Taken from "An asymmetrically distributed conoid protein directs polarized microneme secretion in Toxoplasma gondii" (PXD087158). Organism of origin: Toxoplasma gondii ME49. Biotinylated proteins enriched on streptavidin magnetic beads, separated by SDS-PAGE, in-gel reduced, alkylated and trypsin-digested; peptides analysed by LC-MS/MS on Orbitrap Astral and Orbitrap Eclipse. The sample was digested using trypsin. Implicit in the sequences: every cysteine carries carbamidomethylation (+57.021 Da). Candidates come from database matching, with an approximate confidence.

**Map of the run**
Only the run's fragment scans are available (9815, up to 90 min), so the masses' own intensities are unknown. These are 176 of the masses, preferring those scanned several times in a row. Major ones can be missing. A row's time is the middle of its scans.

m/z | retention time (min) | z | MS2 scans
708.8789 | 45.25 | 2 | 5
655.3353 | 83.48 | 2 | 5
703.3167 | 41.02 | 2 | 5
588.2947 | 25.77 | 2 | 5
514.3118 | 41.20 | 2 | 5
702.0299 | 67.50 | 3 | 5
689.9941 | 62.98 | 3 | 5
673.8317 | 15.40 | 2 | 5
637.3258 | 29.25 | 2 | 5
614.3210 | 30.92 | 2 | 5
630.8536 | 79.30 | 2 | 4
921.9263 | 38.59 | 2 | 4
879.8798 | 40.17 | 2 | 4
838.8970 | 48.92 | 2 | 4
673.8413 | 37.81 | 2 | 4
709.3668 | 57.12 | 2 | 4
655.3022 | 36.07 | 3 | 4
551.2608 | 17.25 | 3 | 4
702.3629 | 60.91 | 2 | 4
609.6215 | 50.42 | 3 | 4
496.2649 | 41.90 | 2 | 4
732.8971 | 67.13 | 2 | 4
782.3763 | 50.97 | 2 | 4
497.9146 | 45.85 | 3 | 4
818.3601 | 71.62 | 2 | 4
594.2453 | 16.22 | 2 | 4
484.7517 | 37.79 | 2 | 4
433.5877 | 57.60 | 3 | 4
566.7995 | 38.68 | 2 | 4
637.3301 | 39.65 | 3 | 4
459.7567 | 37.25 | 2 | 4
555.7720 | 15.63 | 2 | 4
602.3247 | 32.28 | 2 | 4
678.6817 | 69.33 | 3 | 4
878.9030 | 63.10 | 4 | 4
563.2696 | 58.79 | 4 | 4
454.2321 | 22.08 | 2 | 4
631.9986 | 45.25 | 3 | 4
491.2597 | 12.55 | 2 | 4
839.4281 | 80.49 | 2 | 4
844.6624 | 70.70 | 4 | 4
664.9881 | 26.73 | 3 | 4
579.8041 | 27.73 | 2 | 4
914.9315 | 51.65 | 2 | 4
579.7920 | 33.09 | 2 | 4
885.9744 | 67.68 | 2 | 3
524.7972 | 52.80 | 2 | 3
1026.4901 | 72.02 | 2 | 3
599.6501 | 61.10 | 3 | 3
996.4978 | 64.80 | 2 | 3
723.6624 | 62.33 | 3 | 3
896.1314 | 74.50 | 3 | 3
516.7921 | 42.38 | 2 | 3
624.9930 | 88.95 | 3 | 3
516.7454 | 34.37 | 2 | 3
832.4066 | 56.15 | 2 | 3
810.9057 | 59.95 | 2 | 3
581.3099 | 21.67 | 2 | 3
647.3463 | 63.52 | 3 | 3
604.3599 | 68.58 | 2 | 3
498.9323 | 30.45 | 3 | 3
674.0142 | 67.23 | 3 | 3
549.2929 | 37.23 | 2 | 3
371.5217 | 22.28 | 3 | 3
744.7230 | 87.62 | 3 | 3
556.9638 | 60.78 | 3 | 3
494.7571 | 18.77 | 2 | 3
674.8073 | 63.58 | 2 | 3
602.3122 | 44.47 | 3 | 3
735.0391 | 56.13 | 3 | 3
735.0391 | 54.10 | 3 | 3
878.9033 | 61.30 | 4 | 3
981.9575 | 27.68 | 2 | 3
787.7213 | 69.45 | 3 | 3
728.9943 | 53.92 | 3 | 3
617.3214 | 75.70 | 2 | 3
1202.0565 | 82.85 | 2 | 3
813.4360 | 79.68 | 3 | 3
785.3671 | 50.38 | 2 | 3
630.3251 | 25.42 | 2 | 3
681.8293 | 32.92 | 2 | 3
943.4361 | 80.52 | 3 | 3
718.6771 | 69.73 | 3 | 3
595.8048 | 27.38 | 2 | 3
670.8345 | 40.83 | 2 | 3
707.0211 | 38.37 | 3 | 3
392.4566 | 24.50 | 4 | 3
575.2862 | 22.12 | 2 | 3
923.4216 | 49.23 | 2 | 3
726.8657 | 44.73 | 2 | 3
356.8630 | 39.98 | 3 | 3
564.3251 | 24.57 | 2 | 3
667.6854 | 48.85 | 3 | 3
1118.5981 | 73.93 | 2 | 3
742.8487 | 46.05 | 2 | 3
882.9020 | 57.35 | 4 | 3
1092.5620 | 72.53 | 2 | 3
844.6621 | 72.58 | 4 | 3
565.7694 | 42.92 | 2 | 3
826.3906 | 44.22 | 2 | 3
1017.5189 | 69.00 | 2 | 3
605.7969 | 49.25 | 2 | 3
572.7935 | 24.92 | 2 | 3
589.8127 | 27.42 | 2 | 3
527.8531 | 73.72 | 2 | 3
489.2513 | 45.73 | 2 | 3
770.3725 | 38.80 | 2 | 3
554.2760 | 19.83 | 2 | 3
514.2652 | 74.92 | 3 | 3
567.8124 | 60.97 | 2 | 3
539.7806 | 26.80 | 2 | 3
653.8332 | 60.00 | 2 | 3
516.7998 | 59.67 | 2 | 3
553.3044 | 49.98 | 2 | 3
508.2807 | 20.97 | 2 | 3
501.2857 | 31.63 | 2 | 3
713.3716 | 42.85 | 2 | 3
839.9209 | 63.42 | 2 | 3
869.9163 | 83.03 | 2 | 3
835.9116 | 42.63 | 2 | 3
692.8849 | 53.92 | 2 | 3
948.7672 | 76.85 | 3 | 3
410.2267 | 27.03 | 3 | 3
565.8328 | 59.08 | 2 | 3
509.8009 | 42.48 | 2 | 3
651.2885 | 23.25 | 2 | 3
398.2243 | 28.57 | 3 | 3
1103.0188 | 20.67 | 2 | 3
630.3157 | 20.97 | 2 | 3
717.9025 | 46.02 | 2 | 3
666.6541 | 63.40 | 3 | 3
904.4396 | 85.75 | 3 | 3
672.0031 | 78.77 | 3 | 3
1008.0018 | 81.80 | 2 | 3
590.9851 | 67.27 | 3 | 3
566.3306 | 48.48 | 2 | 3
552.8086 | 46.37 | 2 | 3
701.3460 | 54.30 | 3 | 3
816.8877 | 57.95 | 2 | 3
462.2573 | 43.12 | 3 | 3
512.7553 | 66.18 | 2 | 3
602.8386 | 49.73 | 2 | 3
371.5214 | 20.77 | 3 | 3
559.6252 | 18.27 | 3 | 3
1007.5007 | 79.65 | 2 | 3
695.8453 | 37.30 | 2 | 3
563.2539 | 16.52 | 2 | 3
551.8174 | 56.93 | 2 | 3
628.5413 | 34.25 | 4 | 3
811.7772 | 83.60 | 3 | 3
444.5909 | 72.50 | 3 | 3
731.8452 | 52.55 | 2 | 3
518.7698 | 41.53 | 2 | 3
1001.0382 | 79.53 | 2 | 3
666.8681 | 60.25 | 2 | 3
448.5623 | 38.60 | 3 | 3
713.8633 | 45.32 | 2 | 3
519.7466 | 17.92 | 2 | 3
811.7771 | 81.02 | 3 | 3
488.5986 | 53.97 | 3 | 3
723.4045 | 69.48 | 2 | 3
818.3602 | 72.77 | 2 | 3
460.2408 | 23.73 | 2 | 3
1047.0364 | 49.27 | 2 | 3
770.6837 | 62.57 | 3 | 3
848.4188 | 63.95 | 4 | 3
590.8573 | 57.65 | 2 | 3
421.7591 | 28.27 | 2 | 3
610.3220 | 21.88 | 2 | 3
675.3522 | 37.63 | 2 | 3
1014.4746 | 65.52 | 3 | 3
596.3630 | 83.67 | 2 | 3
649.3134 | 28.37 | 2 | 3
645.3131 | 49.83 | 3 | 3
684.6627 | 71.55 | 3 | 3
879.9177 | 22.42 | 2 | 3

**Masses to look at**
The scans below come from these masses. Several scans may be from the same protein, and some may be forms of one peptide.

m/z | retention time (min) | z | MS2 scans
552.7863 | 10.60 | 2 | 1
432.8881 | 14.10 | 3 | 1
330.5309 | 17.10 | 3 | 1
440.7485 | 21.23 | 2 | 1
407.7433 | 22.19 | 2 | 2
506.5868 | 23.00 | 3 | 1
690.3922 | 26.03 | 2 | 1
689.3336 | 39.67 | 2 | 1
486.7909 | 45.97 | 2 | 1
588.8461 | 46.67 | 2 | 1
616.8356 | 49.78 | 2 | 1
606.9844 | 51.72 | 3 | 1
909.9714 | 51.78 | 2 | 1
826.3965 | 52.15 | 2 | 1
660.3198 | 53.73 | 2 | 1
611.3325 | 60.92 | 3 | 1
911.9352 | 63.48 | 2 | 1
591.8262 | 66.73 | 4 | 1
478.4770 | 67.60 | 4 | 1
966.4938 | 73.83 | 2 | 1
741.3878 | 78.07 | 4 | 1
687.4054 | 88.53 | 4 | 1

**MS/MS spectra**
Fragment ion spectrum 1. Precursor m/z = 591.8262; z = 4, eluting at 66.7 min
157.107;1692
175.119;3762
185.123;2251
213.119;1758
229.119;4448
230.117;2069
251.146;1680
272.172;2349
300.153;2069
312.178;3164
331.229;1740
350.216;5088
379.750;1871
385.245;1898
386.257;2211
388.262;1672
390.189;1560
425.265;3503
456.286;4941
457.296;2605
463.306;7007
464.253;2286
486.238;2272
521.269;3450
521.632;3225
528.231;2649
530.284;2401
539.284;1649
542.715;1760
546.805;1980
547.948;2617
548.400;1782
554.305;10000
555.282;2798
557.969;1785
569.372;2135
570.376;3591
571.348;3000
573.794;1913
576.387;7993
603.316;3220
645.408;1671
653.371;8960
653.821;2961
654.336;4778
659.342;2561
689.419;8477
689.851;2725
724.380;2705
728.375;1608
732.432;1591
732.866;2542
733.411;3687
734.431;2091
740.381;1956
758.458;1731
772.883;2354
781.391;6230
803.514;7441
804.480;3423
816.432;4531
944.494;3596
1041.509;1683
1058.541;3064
Peptide call: LVHILLNPSATFNQYVELHR
Estimated probability: 0.99
Fragment assignments:
* 157.107 = y1-H2O+
* 175.119 = y1+
* 229.119 = VE internal
* 312.178 = y2+
* 350.216 = b3+
* 425.265 = y3+
* 463.306 = b4+
* 521.269 = y13+++
* 554.305 = y4+
* 571.348 = b11-H2O++
* 576.387 = b5+
* 603.316 = y9++
* 653.371 = y5+
* 653.821 = y10++
* 732.866 = y12++
* 772.883 = y13-NH3++
* 781.391 = y13++
* 803.514 = b7+
* 816.432 = y6+
* 944.494 = y7+
* 1041.509 = y8-NH3+
* 1058.541 = y8+

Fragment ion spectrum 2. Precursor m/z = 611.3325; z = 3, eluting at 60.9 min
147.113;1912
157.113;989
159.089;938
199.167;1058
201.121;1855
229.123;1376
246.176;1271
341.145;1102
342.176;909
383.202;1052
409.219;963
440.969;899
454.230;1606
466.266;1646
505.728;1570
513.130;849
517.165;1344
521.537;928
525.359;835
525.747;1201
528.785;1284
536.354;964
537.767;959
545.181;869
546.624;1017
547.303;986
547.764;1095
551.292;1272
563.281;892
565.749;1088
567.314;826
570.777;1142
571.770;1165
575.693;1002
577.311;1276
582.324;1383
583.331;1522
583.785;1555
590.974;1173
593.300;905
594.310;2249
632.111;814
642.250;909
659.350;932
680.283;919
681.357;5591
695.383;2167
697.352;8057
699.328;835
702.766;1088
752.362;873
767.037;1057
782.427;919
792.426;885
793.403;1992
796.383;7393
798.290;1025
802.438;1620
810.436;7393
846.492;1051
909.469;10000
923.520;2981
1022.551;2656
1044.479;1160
Peptide call: DLKPENILLDSQGYVK
Estimated probability: 0.99
Fragment assignments:
* 147.113 = y1+
* 201.121 = a2+
* 341.145 = PEN internal
* 454.230 = PENI internal
* 466.266 = y4+
* 567.314 = b10-H2O++
* 681.357 = y6+
* 697.352 = b6+
* 792.426 = b7-H2O+
* 793.403 = b7-NH3+
* 796.383 = y7+
* 802.438 = y14++
* 810.436 = b7+
* 909.469 = y8+
* 923.520 = b8+
* 1022.551 = y9+

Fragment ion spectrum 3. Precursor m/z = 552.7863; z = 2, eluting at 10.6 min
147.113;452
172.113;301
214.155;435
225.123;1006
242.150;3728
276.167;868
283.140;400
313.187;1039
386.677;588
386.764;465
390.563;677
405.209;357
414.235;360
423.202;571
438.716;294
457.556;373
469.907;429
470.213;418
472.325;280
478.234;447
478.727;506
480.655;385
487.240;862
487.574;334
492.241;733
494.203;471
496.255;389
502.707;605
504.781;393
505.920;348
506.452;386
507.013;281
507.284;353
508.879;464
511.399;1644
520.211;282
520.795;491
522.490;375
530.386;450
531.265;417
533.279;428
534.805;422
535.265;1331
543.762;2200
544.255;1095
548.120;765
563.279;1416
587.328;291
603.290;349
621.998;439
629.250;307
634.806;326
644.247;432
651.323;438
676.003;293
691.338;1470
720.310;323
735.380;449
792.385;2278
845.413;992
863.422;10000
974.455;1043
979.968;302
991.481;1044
Peptide call: IQATQASETR
Estimated probability: 0.99
Fragment assignments:
* 214.155 = a2+
* 225.123 = b2-NH3+
* 242.150 = b2+
* 276.167 = y2+
* 313.187 = b3+
* 405.209 = y3+
* 414.235 = b4+
* 487.240 = y9-H2O++
* 492.241 = y4+
* 563.279 = y5+
* 691.338 = y6+
* 792.385 = y7+
* 845.413 = y8-H2O+
* 863.422 = y8+
* 974.455 = y9-NH3+
* 991.481 = y9+

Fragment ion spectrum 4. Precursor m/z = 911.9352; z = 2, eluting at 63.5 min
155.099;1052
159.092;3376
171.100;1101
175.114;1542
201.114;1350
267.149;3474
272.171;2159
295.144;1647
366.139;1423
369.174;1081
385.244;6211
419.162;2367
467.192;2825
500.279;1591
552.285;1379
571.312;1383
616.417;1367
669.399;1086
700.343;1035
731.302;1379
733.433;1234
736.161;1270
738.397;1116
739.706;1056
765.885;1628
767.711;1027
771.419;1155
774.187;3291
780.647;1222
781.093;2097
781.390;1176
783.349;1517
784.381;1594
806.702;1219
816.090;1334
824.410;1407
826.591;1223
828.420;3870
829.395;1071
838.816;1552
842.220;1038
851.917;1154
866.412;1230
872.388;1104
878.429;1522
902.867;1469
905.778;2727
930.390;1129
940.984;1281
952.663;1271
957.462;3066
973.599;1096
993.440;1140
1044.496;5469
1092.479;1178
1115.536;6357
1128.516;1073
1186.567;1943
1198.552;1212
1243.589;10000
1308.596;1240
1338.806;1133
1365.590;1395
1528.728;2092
Peptide call: FFGDLGAASEGAEADPLR
Estimated probability: 0.98
Fragment assignments:
* 267.149 = a2+
* 295.144 = b2+
* 467.192 = b4+
* 500.279 = y4+
* 828.420 = y8+
* 829.395 = y17-H2O++
* 957.462 = y9+
* 1044.496 = y10+
* 1115.536 = y11+
* 1186.567 = y12+
* 1243.589 = y13+
* 1528.728 = y16+

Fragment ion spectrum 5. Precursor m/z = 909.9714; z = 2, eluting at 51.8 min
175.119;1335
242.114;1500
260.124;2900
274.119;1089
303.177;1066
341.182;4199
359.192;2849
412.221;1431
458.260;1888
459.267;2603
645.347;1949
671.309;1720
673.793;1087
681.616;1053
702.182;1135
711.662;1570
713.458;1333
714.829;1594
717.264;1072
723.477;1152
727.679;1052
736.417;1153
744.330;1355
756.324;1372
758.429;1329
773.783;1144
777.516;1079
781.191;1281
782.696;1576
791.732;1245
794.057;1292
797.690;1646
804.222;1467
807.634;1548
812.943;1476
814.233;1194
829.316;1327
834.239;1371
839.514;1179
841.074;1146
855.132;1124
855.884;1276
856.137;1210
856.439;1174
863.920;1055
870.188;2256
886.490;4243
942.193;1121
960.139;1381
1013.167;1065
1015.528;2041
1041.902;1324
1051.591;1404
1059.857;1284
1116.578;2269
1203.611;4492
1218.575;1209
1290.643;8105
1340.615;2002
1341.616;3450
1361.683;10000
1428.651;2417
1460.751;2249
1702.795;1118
Peptide call: SATVVASSTEGALWGVQR
Estimated probability: 0.99
Fragment assignments:
* 175.119 = y1+
* 242.114 = b3-H2O+
* 260.124 = b3+
* 303.177 = y2+
* 341.182 = b4-H2O+
* 359.192 = b4+
* 458.260 = b5+
* 459.267 = y4+
* 645.347 = y5+
* 758.429 = y6+
* 886.490 = y8+
* 1015.528 = y9+
* 1116.578 = y10+
* 1203.611 = y11+
* 1290.643 = y12+
* 1361.683 = y13+
* 1460.751 = y14+

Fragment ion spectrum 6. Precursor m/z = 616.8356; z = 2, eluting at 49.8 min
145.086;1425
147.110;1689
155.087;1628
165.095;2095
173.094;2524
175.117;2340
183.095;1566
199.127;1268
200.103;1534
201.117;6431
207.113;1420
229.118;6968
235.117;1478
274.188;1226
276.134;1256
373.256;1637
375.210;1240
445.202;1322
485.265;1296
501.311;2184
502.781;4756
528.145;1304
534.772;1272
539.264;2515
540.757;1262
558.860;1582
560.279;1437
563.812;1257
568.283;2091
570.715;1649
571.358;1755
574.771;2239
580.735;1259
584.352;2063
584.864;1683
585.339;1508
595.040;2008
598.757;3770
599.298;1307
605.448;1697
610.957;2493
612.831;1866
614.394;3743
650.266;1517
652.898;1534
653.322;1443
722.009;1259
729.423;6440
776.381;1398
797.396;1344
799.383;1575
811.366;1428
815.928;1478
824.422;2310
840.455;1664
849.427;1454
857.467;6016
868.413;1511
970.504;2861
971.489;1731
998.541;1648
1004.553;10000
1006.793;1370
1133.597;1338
Peptide call: VEFQDLQVVR
Estimated probability: 0.99
Fragment assignments:
* 175.117 = y1+
* 229.118 = b2+
* 274.188 = y2+
* 373.256 = y3+
* 501.311 = y4+
* 502.781 = y8++
* 614.394 = y5+
* 729.423 = y6+
* 840.455 = y7-NH3+
* 857.467 = y7+
* 1004.553 = y8+
* 1133.597 = y9+

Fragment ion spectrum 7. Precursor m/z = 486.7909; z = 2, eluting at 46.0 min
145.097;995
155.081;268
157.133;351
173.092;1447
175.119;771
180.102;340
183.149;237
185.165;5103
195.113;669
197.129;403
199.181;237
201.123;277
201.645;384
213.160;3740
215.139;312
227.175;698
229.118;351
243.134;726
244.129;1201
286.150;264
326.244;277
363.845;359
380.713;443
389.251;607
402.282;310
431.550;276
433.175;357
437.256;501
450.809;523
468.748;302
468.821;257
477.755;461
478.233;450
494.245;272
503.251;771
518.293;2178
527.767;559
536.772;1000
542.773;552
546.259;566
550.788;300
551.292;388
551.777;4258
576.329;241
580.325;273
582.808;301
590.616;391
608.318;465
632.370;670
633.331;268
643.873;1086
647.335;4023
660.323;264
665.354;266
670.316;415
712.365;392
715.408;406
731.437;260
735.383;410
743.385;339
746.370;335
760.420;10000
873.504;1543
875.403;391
Peptide call: VLLEELTR
Estimated probability: 0.99
Fragment assignments:
* 175.119 = y1+
* 185.165 = a2+
* 197.129 = LT-H2O internal
* 199.181 = LL-CO internal
* 213.160 = b2+
* 215.139 = LT internal
* 227.175 = LL internal
* 243.134 = LE internal
* 326.244 = b3+
* 380.713 = y6++
* 389.251 = y3+
* 437.256 = y7++
* 518.293 = y4+
* 647.335 = y5+
* 760.420 = y6+
* 873.504 = y7+

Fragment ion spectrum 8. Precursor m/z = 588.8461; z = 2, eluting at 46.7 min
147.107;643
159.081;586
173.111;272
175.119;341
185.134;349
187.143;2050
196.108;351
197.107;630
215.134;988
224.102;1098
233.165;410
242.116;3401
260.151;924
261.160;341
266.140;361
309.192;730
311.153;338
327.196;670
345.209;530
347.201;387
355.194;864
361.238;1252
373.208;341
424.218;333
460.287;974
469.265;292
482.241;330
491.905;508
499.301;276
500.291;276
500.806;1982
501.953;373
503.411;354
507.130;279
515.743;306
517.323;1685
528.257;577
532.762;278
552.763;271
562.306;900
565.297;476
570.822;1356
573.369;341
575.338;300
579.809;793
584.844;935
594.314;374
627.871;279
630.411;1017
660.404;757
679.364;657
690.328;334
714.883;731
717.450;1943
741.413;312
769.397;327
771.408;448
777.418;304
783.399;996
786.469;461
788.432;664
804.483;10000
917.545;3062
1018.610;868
Peptide call: GTTISSLGVTLK
Estimated probability: 0.90
Fragment assignments:
* 242.116 = b3-H2O+
* 345.209 = a4+
* 355.194 = b4-H2O+
* 361.238 = y3+
* 373.208 = b4+
* 500.806 = y10-H2O++
* 630.411 = y6+
* 717.450 = y7+
* 786.469 = y8-H2O+
* 804.483 = y8+
* 1018.610 = y10+

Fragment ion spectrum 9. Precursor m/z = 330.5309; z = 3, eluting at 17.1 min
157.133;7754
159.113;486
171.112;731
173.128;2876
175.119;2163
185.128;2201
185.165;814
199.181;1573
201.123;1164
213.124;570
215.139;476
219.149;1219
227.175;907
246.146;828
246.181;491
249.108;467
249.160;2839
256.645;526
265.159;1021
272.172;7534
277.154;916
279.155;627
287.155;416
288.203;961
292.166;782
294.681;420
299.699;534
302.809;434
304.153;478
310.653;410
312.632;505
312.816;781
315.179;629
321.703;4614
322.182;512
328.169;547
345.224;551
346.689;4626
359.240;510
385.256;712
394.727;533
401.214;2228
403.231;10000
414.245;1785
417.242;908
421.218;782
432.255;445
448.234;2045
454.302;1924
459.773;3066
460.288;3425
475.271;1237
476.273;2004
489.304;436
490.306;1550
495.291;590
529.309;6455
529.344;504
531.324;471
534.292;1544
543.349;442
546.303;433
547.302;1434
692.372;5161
Peptide call: ALLYKEPR
Estimated probability: 0.99
Fragment assignments:
* 157.133 = a2+
* 175.119 = y1+
* 185.128 = b2+
* 199.181 = LL-CO internal
* 227.175 = LL internal
* 249.160 = LY-CO internal
* 256.645 = y4-NH3++
* 265.159 = y4++
* 272.172 = y2+
* 277.154 = LY internal
* 292.166 = YK internal
* 346.689 = y5++
* 401.214 = y3+
* 403.231 = y6++
* 459.773 = y7++
* 495.291 = p++
* 529.309 = y4+
* 534.292 = LYKE internal
* 692.372 = y5+

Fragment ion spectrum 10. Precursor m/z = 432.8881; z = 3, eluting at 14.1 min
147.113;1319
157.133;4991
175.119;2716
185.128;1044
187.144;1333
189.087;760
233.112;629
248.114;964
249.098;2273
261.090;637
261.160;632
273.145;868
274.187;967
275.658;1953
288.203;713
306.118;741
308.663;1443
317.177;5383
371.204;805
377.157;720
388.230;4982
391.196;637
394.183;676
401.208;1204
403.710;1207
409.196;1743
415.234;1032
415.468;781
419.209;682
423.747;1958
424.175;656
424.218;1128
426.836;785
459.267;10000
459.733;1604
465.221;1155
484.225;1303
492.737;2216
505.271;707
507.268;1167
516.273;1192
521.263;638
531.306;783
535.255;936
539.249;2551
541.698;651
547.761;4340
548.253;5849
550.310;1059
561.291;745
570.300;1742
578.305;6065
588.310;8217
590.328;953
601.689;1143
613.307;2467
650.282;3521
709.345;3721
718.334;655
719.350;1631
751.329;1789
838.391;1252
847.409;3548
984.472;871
Peptide call: ALQHGAMEANVR
Estimated probability: 0.99
Fragment assignments:
* 157.133 = a2+
* 175.119 = y1+
* 185.128 = b2+
* 261.090 = ME internal
* 274.187 = y2+
* 371.204 = y3-NH3+
* 388.230 = y3+
* 394.183 = QHGA internal
* 459.267 = y4+
* 484.225 = y9-NH3++
* 492.737 = y9++
* 507.268 = b5+
* 547.761 = y10-H2O++
* 548.253 = y10-NH3++
* 550.310 = a6+
* 570.300 = y5-H2O+
* 578.305 = b6+
* 588.310 = y5+
* 613.307 = y11++
* 709.345 = b7+
* 719.350 = y6+
* 838.391 = b8+
* 847.409 = y8+
* 984.472 = y9+

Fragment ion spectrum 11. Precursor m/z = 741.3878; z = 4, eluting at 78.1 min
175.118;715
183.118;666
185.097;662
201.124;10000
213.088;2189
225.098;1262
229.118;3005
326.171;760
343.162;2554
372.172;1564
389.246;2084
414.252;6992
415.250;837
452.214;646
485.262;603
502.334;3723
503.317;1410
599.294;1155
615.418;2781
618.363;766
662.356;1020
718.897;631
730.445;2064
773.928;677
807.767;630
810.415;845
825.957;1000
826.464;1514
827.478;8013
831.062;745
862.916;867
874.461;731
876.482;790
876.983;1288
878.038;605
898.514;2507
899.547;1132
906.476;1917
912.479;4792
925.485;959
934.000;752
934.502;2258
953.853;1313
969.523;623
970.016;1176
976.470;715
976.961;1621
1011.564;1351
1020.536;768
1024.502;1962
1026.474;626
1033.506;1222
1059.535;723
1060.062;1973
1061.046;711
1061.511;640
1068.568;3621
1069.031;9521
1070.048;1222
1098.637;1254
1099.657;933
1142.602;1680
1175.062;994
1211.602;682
Peptide call: DLNISHFPTADTSQISHSLAPDILTLR
Estimated probability: 0.99
Fragment assignments:
* 175.118 = y1+
* 201.124 = a2+
* 213.088 = PD internal
* 225.098 = SH internal
* 229.118 = b2+
* 326.171 = PDI internal
* 343.162 = b3+
* 389.246 = y3+
* 414.252 = y7++
* 502.334 = y4+
* 615.418 = y5+
* 618.363 = y11++
* 730.445 = y6+
* 773.928 = y14-NH3++
* 825.957 = y15++
* 826.464 = y15++ M+1
* 876.482 = y16++
* 876.983 = y16++ M+1
* 925.485 = y17-NH3++
* 934.000 = y17++
* 969.523 = y18++
* 970.016 = y18++ M+1
* 976.470 = b18++
* 1024.502 = b19-NH3++
* 1060.062 = y20-NH3++
* 1068.568 = y20++
* 1098.637 = y10+

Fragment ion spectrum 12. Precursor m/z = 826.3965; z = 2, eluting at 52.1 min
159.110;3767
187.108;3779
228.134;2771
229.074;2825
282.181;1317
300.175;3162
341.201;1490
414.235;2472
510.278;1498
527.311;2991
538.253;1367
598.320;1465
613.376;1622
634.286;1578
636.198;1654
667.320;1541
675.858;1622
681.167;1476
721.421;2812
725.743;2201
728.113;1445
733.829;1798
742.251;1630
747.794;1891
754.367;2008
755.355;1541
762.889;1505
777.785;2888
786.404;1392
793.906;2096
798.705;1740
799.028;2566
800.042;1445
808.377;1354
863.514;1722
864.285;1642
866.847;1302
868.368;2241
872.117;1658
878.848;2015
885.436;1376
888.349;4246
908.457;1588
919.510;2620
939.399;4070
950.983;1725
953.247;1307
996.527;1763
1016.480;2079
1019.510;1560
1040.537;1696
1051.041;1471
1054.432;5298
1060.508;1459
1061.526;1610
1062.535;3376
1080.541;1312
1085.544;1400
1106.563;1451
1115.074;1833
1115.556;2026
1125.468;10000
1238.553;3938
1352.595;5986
Peptide call: SVLNLADANSEEFDK
Estimated probability: 0.99
Fragment assignments:
* 159.110 = a2+
* 187.108 = b2+
* 282.181 = b3-H2O+
* 414.235 = b4+
* 538.253 = y4+
* 868.368 = y7+
* 939.399 = y8+
* 1054.432 = y9+
* 1125.468 = y10+
* 1238.553 = y11+
* 1352.595 = y12+

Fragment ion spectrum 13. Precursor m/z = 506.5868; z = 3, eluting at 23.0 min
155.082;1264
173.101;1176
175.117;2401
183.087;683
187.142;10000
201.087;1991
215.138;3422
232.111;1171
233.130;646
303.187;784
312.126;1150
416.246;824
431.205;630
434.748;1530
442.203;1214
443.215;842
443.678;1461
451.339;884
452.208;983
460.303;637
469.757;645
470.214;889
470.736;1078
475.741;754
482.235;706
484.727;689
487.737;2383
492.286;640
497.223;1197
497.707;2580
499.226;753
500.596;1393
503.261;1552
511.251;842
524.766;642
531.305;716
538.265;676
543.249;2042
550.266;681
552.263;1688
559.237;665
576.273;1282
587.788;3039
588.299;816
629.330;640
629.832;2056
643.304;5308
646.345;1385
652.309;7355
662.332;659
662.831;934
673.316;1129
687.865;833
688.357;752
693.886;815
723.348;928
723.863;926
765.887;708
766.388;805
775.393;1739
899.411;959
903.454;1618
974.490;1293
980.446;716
Peptide call: TLEAEAQEDDLKR
Estimated probability: 0.99
Fragment assignments:
* 175.117 = y1+
* 187.142 = a2+
* 201.087 = EA internal
* 215.138 = b2+
* 443.215 = LEAE internal
* 552.263 = y9++
* 587.788 = y10++
* 629.330 = y5-NH3+
* 643.304 = y11-H2O++
* 646.345 = y5+
* 652.309 = y11++
* 775.393 = y6+
* 903.454 = y7+
* 974.490 = y8+

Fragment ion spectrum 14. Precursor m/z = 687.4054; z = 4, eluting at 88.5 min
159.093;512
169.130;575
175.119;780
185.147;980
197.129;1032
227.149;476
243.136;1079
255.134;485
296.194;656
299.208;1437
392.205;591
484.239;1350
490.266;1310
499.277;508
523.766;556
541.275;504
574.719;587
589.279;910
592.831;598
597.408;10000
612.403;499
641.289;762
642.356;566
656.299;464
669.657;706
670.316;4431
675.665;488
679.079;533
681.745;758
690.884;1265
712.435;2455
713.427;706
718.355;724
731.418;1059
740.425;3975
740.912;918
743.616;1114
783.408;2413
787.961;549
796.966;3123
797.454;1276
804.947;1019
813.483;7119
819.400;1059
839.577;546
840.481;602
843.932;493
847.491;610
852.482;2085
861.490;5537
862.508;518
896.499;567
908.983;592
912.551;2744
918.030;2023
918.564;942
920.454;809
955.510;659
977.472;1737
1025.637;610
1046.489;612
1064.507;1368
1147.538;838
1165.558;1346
Peptide call: EGVKLEALDKTPVVLELVTDPVILR
Estimated probability: 0.99
Fragment assignments:
* 175.119 = y1+
* 197.129 = PV internal
* 243.136 = LE internal
* 299.208 = y5++
* 592.831 = b11++
* 597.408 = y5+
* 690.884 = b13++
* 712.435 = y6+
* 731.418 = b14-H2O++
* 740.425 = b14++
* 787.961 = b15-H2O++
* 796.966 = b15++
* 813.483 = y7+
* 840.481 = b8+
* 852.482 = b16-H2O++
* 861.490 = b16++
* 912.551 = y8+
* 918.030 = b17++
* 955.510 = b9+
* 1025.637 = y9+

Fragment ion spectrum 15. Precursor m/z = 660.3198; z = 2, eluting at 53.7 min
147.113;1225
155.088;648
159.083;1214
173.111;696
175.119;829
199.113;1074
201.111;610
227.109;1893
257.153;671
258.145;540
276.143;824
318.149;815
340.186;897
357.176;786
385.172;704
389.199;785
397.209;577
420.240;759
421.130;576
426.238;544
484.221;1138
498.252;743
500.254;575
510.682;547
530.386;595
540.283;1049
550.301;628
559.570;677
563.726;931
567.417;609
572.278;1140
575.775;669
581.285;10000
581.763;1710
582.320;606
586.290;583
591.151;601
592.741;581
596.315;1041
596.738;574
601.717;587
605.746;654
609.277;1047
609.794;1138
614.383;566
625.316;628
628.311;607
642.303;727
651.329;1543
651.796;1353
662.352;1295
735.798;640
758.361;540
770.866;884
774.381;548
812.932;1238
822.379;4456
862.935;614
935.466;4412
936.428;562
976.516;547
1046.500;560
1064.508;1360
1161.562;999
Peptide call: TGPELCSWLEK
Estimated probability: 0.99
Fragment assignments:
* 147.113 = y1+
* 258.145 = y2-H2O+
* 340.186 = PEL internal
* 357.176 = a4+
* 385.172 = b4+
* 397.209 = GPEL internal
* 498.252 = b5+
* 572.278 = y9-H2O++
* 581.285 = y9++
* 609.794 = y10++
* 662.352 = y5+
* 822.379 = y6+
* 935.466 = y7+
* 1046.500 = y8-H2O+
* 1064.508 = y8+
* 1161.562 = y9+

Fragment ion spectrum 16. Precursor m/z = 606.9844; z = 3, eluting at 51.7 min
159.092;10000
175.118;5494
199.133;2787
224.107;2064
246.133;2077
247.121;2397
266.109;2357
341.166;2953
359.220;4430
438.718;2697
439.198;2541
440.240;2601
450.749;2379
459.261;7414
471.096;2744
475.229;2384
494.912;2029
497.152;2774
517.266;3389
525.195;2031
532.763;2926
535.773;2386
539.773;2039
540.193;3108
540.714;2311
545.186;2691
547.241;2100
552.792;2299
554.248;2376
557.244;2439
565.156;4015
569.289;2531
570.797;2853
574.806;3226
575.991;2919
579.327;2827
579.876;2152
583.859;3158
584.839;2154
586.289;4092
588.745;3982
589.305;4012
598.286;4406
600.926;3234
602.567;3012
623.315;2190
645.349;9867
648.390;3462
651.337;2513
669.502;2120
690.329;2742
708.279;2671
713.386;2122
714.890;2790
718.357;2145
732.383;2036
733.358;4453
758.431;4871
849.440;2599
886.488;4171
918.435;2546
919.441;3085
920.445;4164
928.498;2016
Same neutral mass as scan 5, at another charge and at about the same time. Recurring here: that scan's y1+, y4+, y5+, y6+ and y8+.
Peptide call: SATVVASSTEGALWGVQR
Estimated probability: 0.90
Fragment assignments:
* 159.092 = immonium W
* 175.118 = y1+
* 459.261 = y4+
* 645.349 = y5+
* 758.431 = y6+
* 886.488 = y8+

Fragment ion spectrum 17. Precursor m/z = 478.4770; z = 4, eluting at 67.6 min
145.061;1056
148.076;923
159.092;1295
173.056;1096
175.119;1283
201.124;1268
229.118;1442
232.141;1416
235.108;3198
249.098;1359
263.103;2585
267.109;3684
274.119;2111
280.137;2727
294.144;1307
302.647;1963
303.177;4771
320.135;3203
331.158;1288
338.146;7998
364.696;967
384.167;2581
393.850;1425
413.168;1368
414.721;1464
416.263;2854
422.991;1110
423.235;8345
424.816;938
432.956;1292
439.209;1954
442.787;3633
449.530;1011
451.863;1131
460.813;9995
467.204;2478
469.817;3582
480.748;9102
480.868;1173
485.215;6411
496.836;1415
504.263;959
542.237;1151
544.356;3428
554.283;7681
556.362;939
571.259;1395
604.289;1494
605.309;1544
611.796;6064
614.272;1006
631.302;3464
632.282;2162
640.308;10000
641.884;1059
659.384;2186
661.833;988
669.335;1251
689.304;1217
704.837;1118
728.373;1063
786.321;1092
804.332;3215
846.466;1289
Peptide call: EHAFFGDFDWDKLAGR
Estimated probability: 0.99
Fragment assignments:
* 145.061 = GD-CO internal
* 159.092 = immonium W
* 173.056 = GD internal
* 175.119 = y1+
* 232.141 = y2+
* 235.108 = DF-CO internal
* 249.098 = b2-H2O+
* 263.103 = DF internal
* 267.109 = b2+
* 303.177 = y3+
* 320.135 = b3-H2O+
* 338.146 = b3+
* 414.721 = y7-NH3++
* 416.263 = y4+
* 423.235 = y7++
* 467.204 = b4-H2O+
* 480.748 = y8++
* 485.215 = b4+
* 544.356 = y5+
* 554.283 = y9++
* 604.289 = a5+
* 611.796 = y10++
* 614.272 = b5-H2O+
* 631.302 = y11-H2O++
* 632.282 = b5+
* 640.308 = y11++
* 659.384 = y6+
* 689.304 = b6+
* 704.837 = y12-H2O++
* 786.321 = b7-H2O+
* 804.332 = b7+

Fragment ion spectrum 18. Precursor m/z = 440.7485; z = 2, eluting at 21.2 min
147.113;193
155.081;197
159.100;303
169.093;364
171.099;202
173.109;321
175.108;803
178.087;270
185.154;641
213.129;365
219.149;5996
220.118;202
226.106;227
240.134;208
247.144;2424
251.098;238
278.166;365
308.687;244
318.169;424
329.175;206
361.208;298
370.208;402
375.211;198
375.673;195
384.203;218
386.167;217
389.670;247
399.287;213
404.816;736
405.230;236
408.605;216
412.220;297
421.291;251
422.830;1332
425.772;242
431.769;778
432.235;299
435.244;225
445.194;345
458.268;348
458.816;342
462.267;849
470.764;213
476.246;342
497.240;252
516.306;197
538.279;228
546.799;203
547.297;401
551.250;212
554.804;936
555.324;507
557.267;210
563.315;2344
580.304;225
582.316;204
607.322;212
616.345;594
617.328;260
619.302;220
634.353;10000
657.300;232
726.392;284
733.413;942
Peptide call: FVATSSIR
Estimated probability: 0.99
Fragment assignments:
* 219.149 = a2+
* 247.144 = b2+
* 432.235 = p-NH3++
* 462.267 = y4+
* 563.315 = y5+
* 616.345 = y6-H2O+
* 617.328 = y6-NH3+
* 634.353 = y6+
* 733.413 = y7+

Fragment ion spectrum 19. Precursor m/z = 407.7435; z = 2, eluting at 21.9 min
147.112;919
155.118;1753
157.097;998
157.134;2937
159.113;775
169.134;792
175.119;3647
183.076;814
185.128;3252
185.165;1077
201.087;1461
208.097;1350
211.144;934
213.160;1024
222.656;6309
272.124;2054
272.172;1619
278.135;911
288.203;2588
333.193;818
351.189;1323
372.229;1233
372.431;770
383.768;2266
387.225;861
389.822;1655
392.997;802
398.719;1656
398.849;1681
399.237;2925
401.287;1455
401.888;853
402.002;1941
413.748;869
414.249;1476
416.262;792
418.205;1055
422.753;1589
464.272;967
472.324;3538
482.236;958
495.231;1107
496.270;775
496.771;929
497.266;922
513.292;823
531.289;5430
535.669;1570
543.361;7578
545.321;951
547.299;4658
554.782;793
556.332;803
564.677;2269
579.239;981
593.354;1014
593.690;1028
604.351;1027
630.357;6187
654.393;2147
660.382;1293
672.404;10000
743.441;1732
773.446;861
Peptide call: AAEAALLR
Estimated probability: 0.99
Fragment assignments:
* 175.119 = y1+
* 272.124 = b3+
* 288.203 = y2+
* 401.287 = y3+
* 472.324 = y4+
* 543.361 = y5+
* 654.393 = y6-H2O+
* 672.404 = y6+
* 743.441 = y7+

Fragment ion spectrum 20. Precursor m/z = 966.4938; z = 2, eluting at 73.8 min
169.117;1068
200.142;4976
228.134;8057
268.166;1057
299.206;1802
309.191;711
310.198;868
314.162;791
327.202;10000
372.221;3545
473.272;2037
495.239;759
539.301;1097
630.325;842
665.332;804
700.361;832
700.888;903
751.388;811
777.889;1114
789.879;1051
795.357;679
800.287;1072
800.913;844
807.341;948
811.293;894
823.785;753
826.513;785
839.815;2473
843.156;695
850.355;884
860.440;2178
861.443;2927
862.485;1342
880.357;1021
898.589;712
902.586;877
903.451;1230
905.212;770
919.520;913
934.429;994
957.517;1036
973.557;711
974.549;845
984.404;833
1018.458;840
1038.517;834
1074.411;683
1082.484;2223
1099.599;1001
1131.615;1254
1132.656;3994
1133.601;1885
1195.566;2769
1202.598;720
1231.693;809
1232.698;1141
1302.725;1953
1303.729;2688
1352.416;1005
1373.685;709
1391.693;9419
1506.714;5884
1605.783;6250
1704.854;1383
Peptide call: NLVVDPVLDSEFMTPQK
Estimated probability: 0.99
Fragment assignments:
* 200.142 = a2+
* 228.134 = b2+
* 299.206 = a3+
* 309.191 = b3-H2O+
* 327.202 = b3+
* 372.221 = y3+
* 473.272 = y4+
* 751.388 = y6+
* 1082.484 = y9+
* 1195.566 = y10+
* 1373.685 = y12-H2O+
* 1391.693 = y12+
* 1506.714 = y13+
* 1605.783 = y14+
* 1704.854 = y15+

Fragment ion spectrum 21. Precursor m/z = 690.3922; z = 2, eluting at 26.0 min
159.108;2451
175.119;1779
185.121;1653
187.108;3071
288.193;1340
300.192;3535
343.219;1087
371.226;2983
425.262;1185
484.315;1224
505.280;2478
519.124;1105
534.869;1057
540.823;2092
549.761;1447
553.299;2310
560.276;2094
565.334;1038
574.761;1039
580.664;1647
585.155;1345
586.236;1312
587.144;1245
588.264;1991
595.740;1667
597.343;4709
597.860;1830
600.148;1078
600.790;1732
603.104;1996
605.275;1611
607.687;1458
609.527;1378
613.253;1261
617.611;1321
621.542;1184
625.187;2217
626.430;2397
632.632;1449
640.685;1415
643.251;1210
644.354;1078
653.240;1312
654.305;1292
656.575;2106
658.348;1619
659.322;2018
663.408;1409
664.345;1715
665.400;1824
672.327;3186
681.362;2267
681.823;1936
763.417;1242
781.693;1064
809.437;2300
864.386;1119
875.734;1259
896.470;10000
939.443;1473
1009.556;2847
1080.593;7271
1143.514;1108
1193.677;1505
Peptide call: SVIALSQQQHIR
Estimated probability: 0.99
Fragment assignments:
* 175.119 = y1+
* 187.108 = b2+
* 300.192 = b3+
* 371.226 = b4+
* 425.262 = y3+
* 484.315 = b5+
* 505.280 = y8++
* 597.343 = y10++
* 809.437 = y6+
* 896.470 = y7+
* 1009.556 = y8+
* 1080.593 = y9+
* 1193.677 = y10+

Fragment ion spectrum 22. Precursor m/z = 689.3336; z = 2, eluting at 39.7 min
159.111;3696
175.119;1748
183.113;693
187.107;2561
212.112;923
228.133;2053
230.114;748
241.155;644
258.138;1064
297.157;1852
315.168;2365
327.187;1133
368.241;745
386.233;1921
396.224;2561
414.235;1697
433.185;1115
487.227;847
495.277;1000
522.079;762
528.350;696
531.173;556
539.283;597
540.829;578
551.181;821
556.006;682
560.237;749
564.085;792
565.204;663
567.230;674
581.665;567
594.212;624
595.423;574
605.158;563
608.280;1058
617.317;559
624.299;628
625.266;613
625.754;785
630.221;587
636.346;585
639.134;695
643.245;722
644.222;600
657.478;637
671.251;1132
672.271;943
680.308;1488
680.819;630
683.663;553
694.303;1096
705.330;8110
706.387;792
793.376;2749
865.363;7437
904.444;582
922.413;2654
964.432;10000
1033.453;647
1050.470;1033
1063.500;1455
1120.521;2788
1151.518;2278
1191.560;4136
Peptide call: SVAGVVCPGGFGDR
Estimated probability: 0.99
Fragment assignments:
* 159.111 = a2+
* 175.119 = y1+
* 187.107 = b2+
* 228.133 = VAG internal
* 297.157 = b4-H2O+
* 315.168 = b4+
* 396.224 = b5-H2O+
* 414.235 = b5+
* 433.185 = y8++
* 608.280 = y6+
* 680.819 = p-NH3++
* 705.330 = y7+
* 865.363 = y8+
* 964.432 = y9+
* 1063.500 = y10+
* 1120.521 = y11+
* 1191.560 = y12+

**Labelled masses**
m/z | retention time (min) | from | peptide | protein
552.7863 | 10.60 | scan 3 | IQATQASETR | Uncharacterized protein (S8FB83)
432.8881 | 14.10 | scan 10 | ALQHGAMEANVR | CTP synthase (A0A125YT78)
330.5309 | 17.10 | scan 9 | ALLYKEPR | PKG
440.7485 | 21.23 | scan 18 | FVATSSIR | Dense granule protein GRA12 (S8GJ92)
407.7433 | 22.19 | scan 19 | AAEAALLR | Uncharacterized protein (S8FB83)
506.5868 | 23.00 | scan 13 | TLEAEAQEDDLKR | a variant or close relative of PKG
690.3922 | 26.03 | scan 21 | SVIALSQQQHIR | PKG
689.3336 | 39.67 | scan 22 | SVAGVVCPGGFGDR | CTP synthase (A0A125YT78)
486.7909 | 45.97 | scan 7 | VLLEELTR | Uncharacterized protein (S8FB83)
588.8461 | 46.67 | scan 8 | GTTISSLGVTLK | CTP synthase (A0A125YT78)
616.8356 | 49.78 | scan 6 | VEFQDLQVVR | PKG
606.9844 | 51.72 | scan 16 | SATVVASSTEGALWGVQR | PKG
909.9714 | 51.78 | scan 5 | SATVVASSTEGALWGVQR | PKG
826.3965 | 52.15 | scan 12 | SVLNLADANSEEFDK | CTP synthase (A0A125YT78)
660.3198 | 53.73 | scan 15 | TGPELCSWLEK | Dense granule protein GRA12 (S8GJ92)
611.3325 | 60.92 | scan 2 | DLKPENILLDSQGYVK | PKG
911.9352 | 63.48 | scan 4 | FFGDLGAASEGAEADPLR | Uncharacterized protein (S8FB83)
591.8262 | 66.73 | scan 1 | LVHILLNPSATFNQYVELHR | Dense granule protein GRA12 (S8GJ92)
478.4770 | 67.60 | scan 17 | EHAFFGDFDWDKLAGR | PKG
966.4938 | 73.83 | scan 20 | NLVVDPVLDSEFMTPQK | Dense granule protein GRA12 (S8GJ92)
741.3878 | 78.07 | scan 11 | DLNISHFPTADTSQISHSLAPDILTLR | Dense granule protein GRA12 (S8GJ92)
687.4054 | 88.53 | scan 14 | EGVKLEALDKTPVVLELVTDPVILR | Dense granule protein GRA12 (S8GJ92)

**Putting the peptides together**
- Scans 1, 11, 14, 15, 18 and 20: 6 peptides of Dense granule protein GRA12 (TGME49_275860, S8GJ92). These scans cover residues 72-88, 94-104, 205-224, 247-273, 292-299 and 350-374 of its 383 residues.
- Scans 2, 5, 6, 9, 13, 16, 17 and 21: 7 peptides of cGMP-dependent protein kinase (PKG, Q8MMZ7) or of its close relatives.
- Scans 3, 4, 7 and 19: 4 peptides of Uncharacterized protein (TGME49_284620, S8FB83). These scans cover residues 149-158, 224-231, 244-251 and 389-406 of its 2333 residues.
- Scans 8, 10, 12 and 22: 4 peptides of CTP synthase (TGME49_299210, A0A125YT78). These scans cover residues 73-84, 387-398, 438-451 and 487-501 of its 652 residues.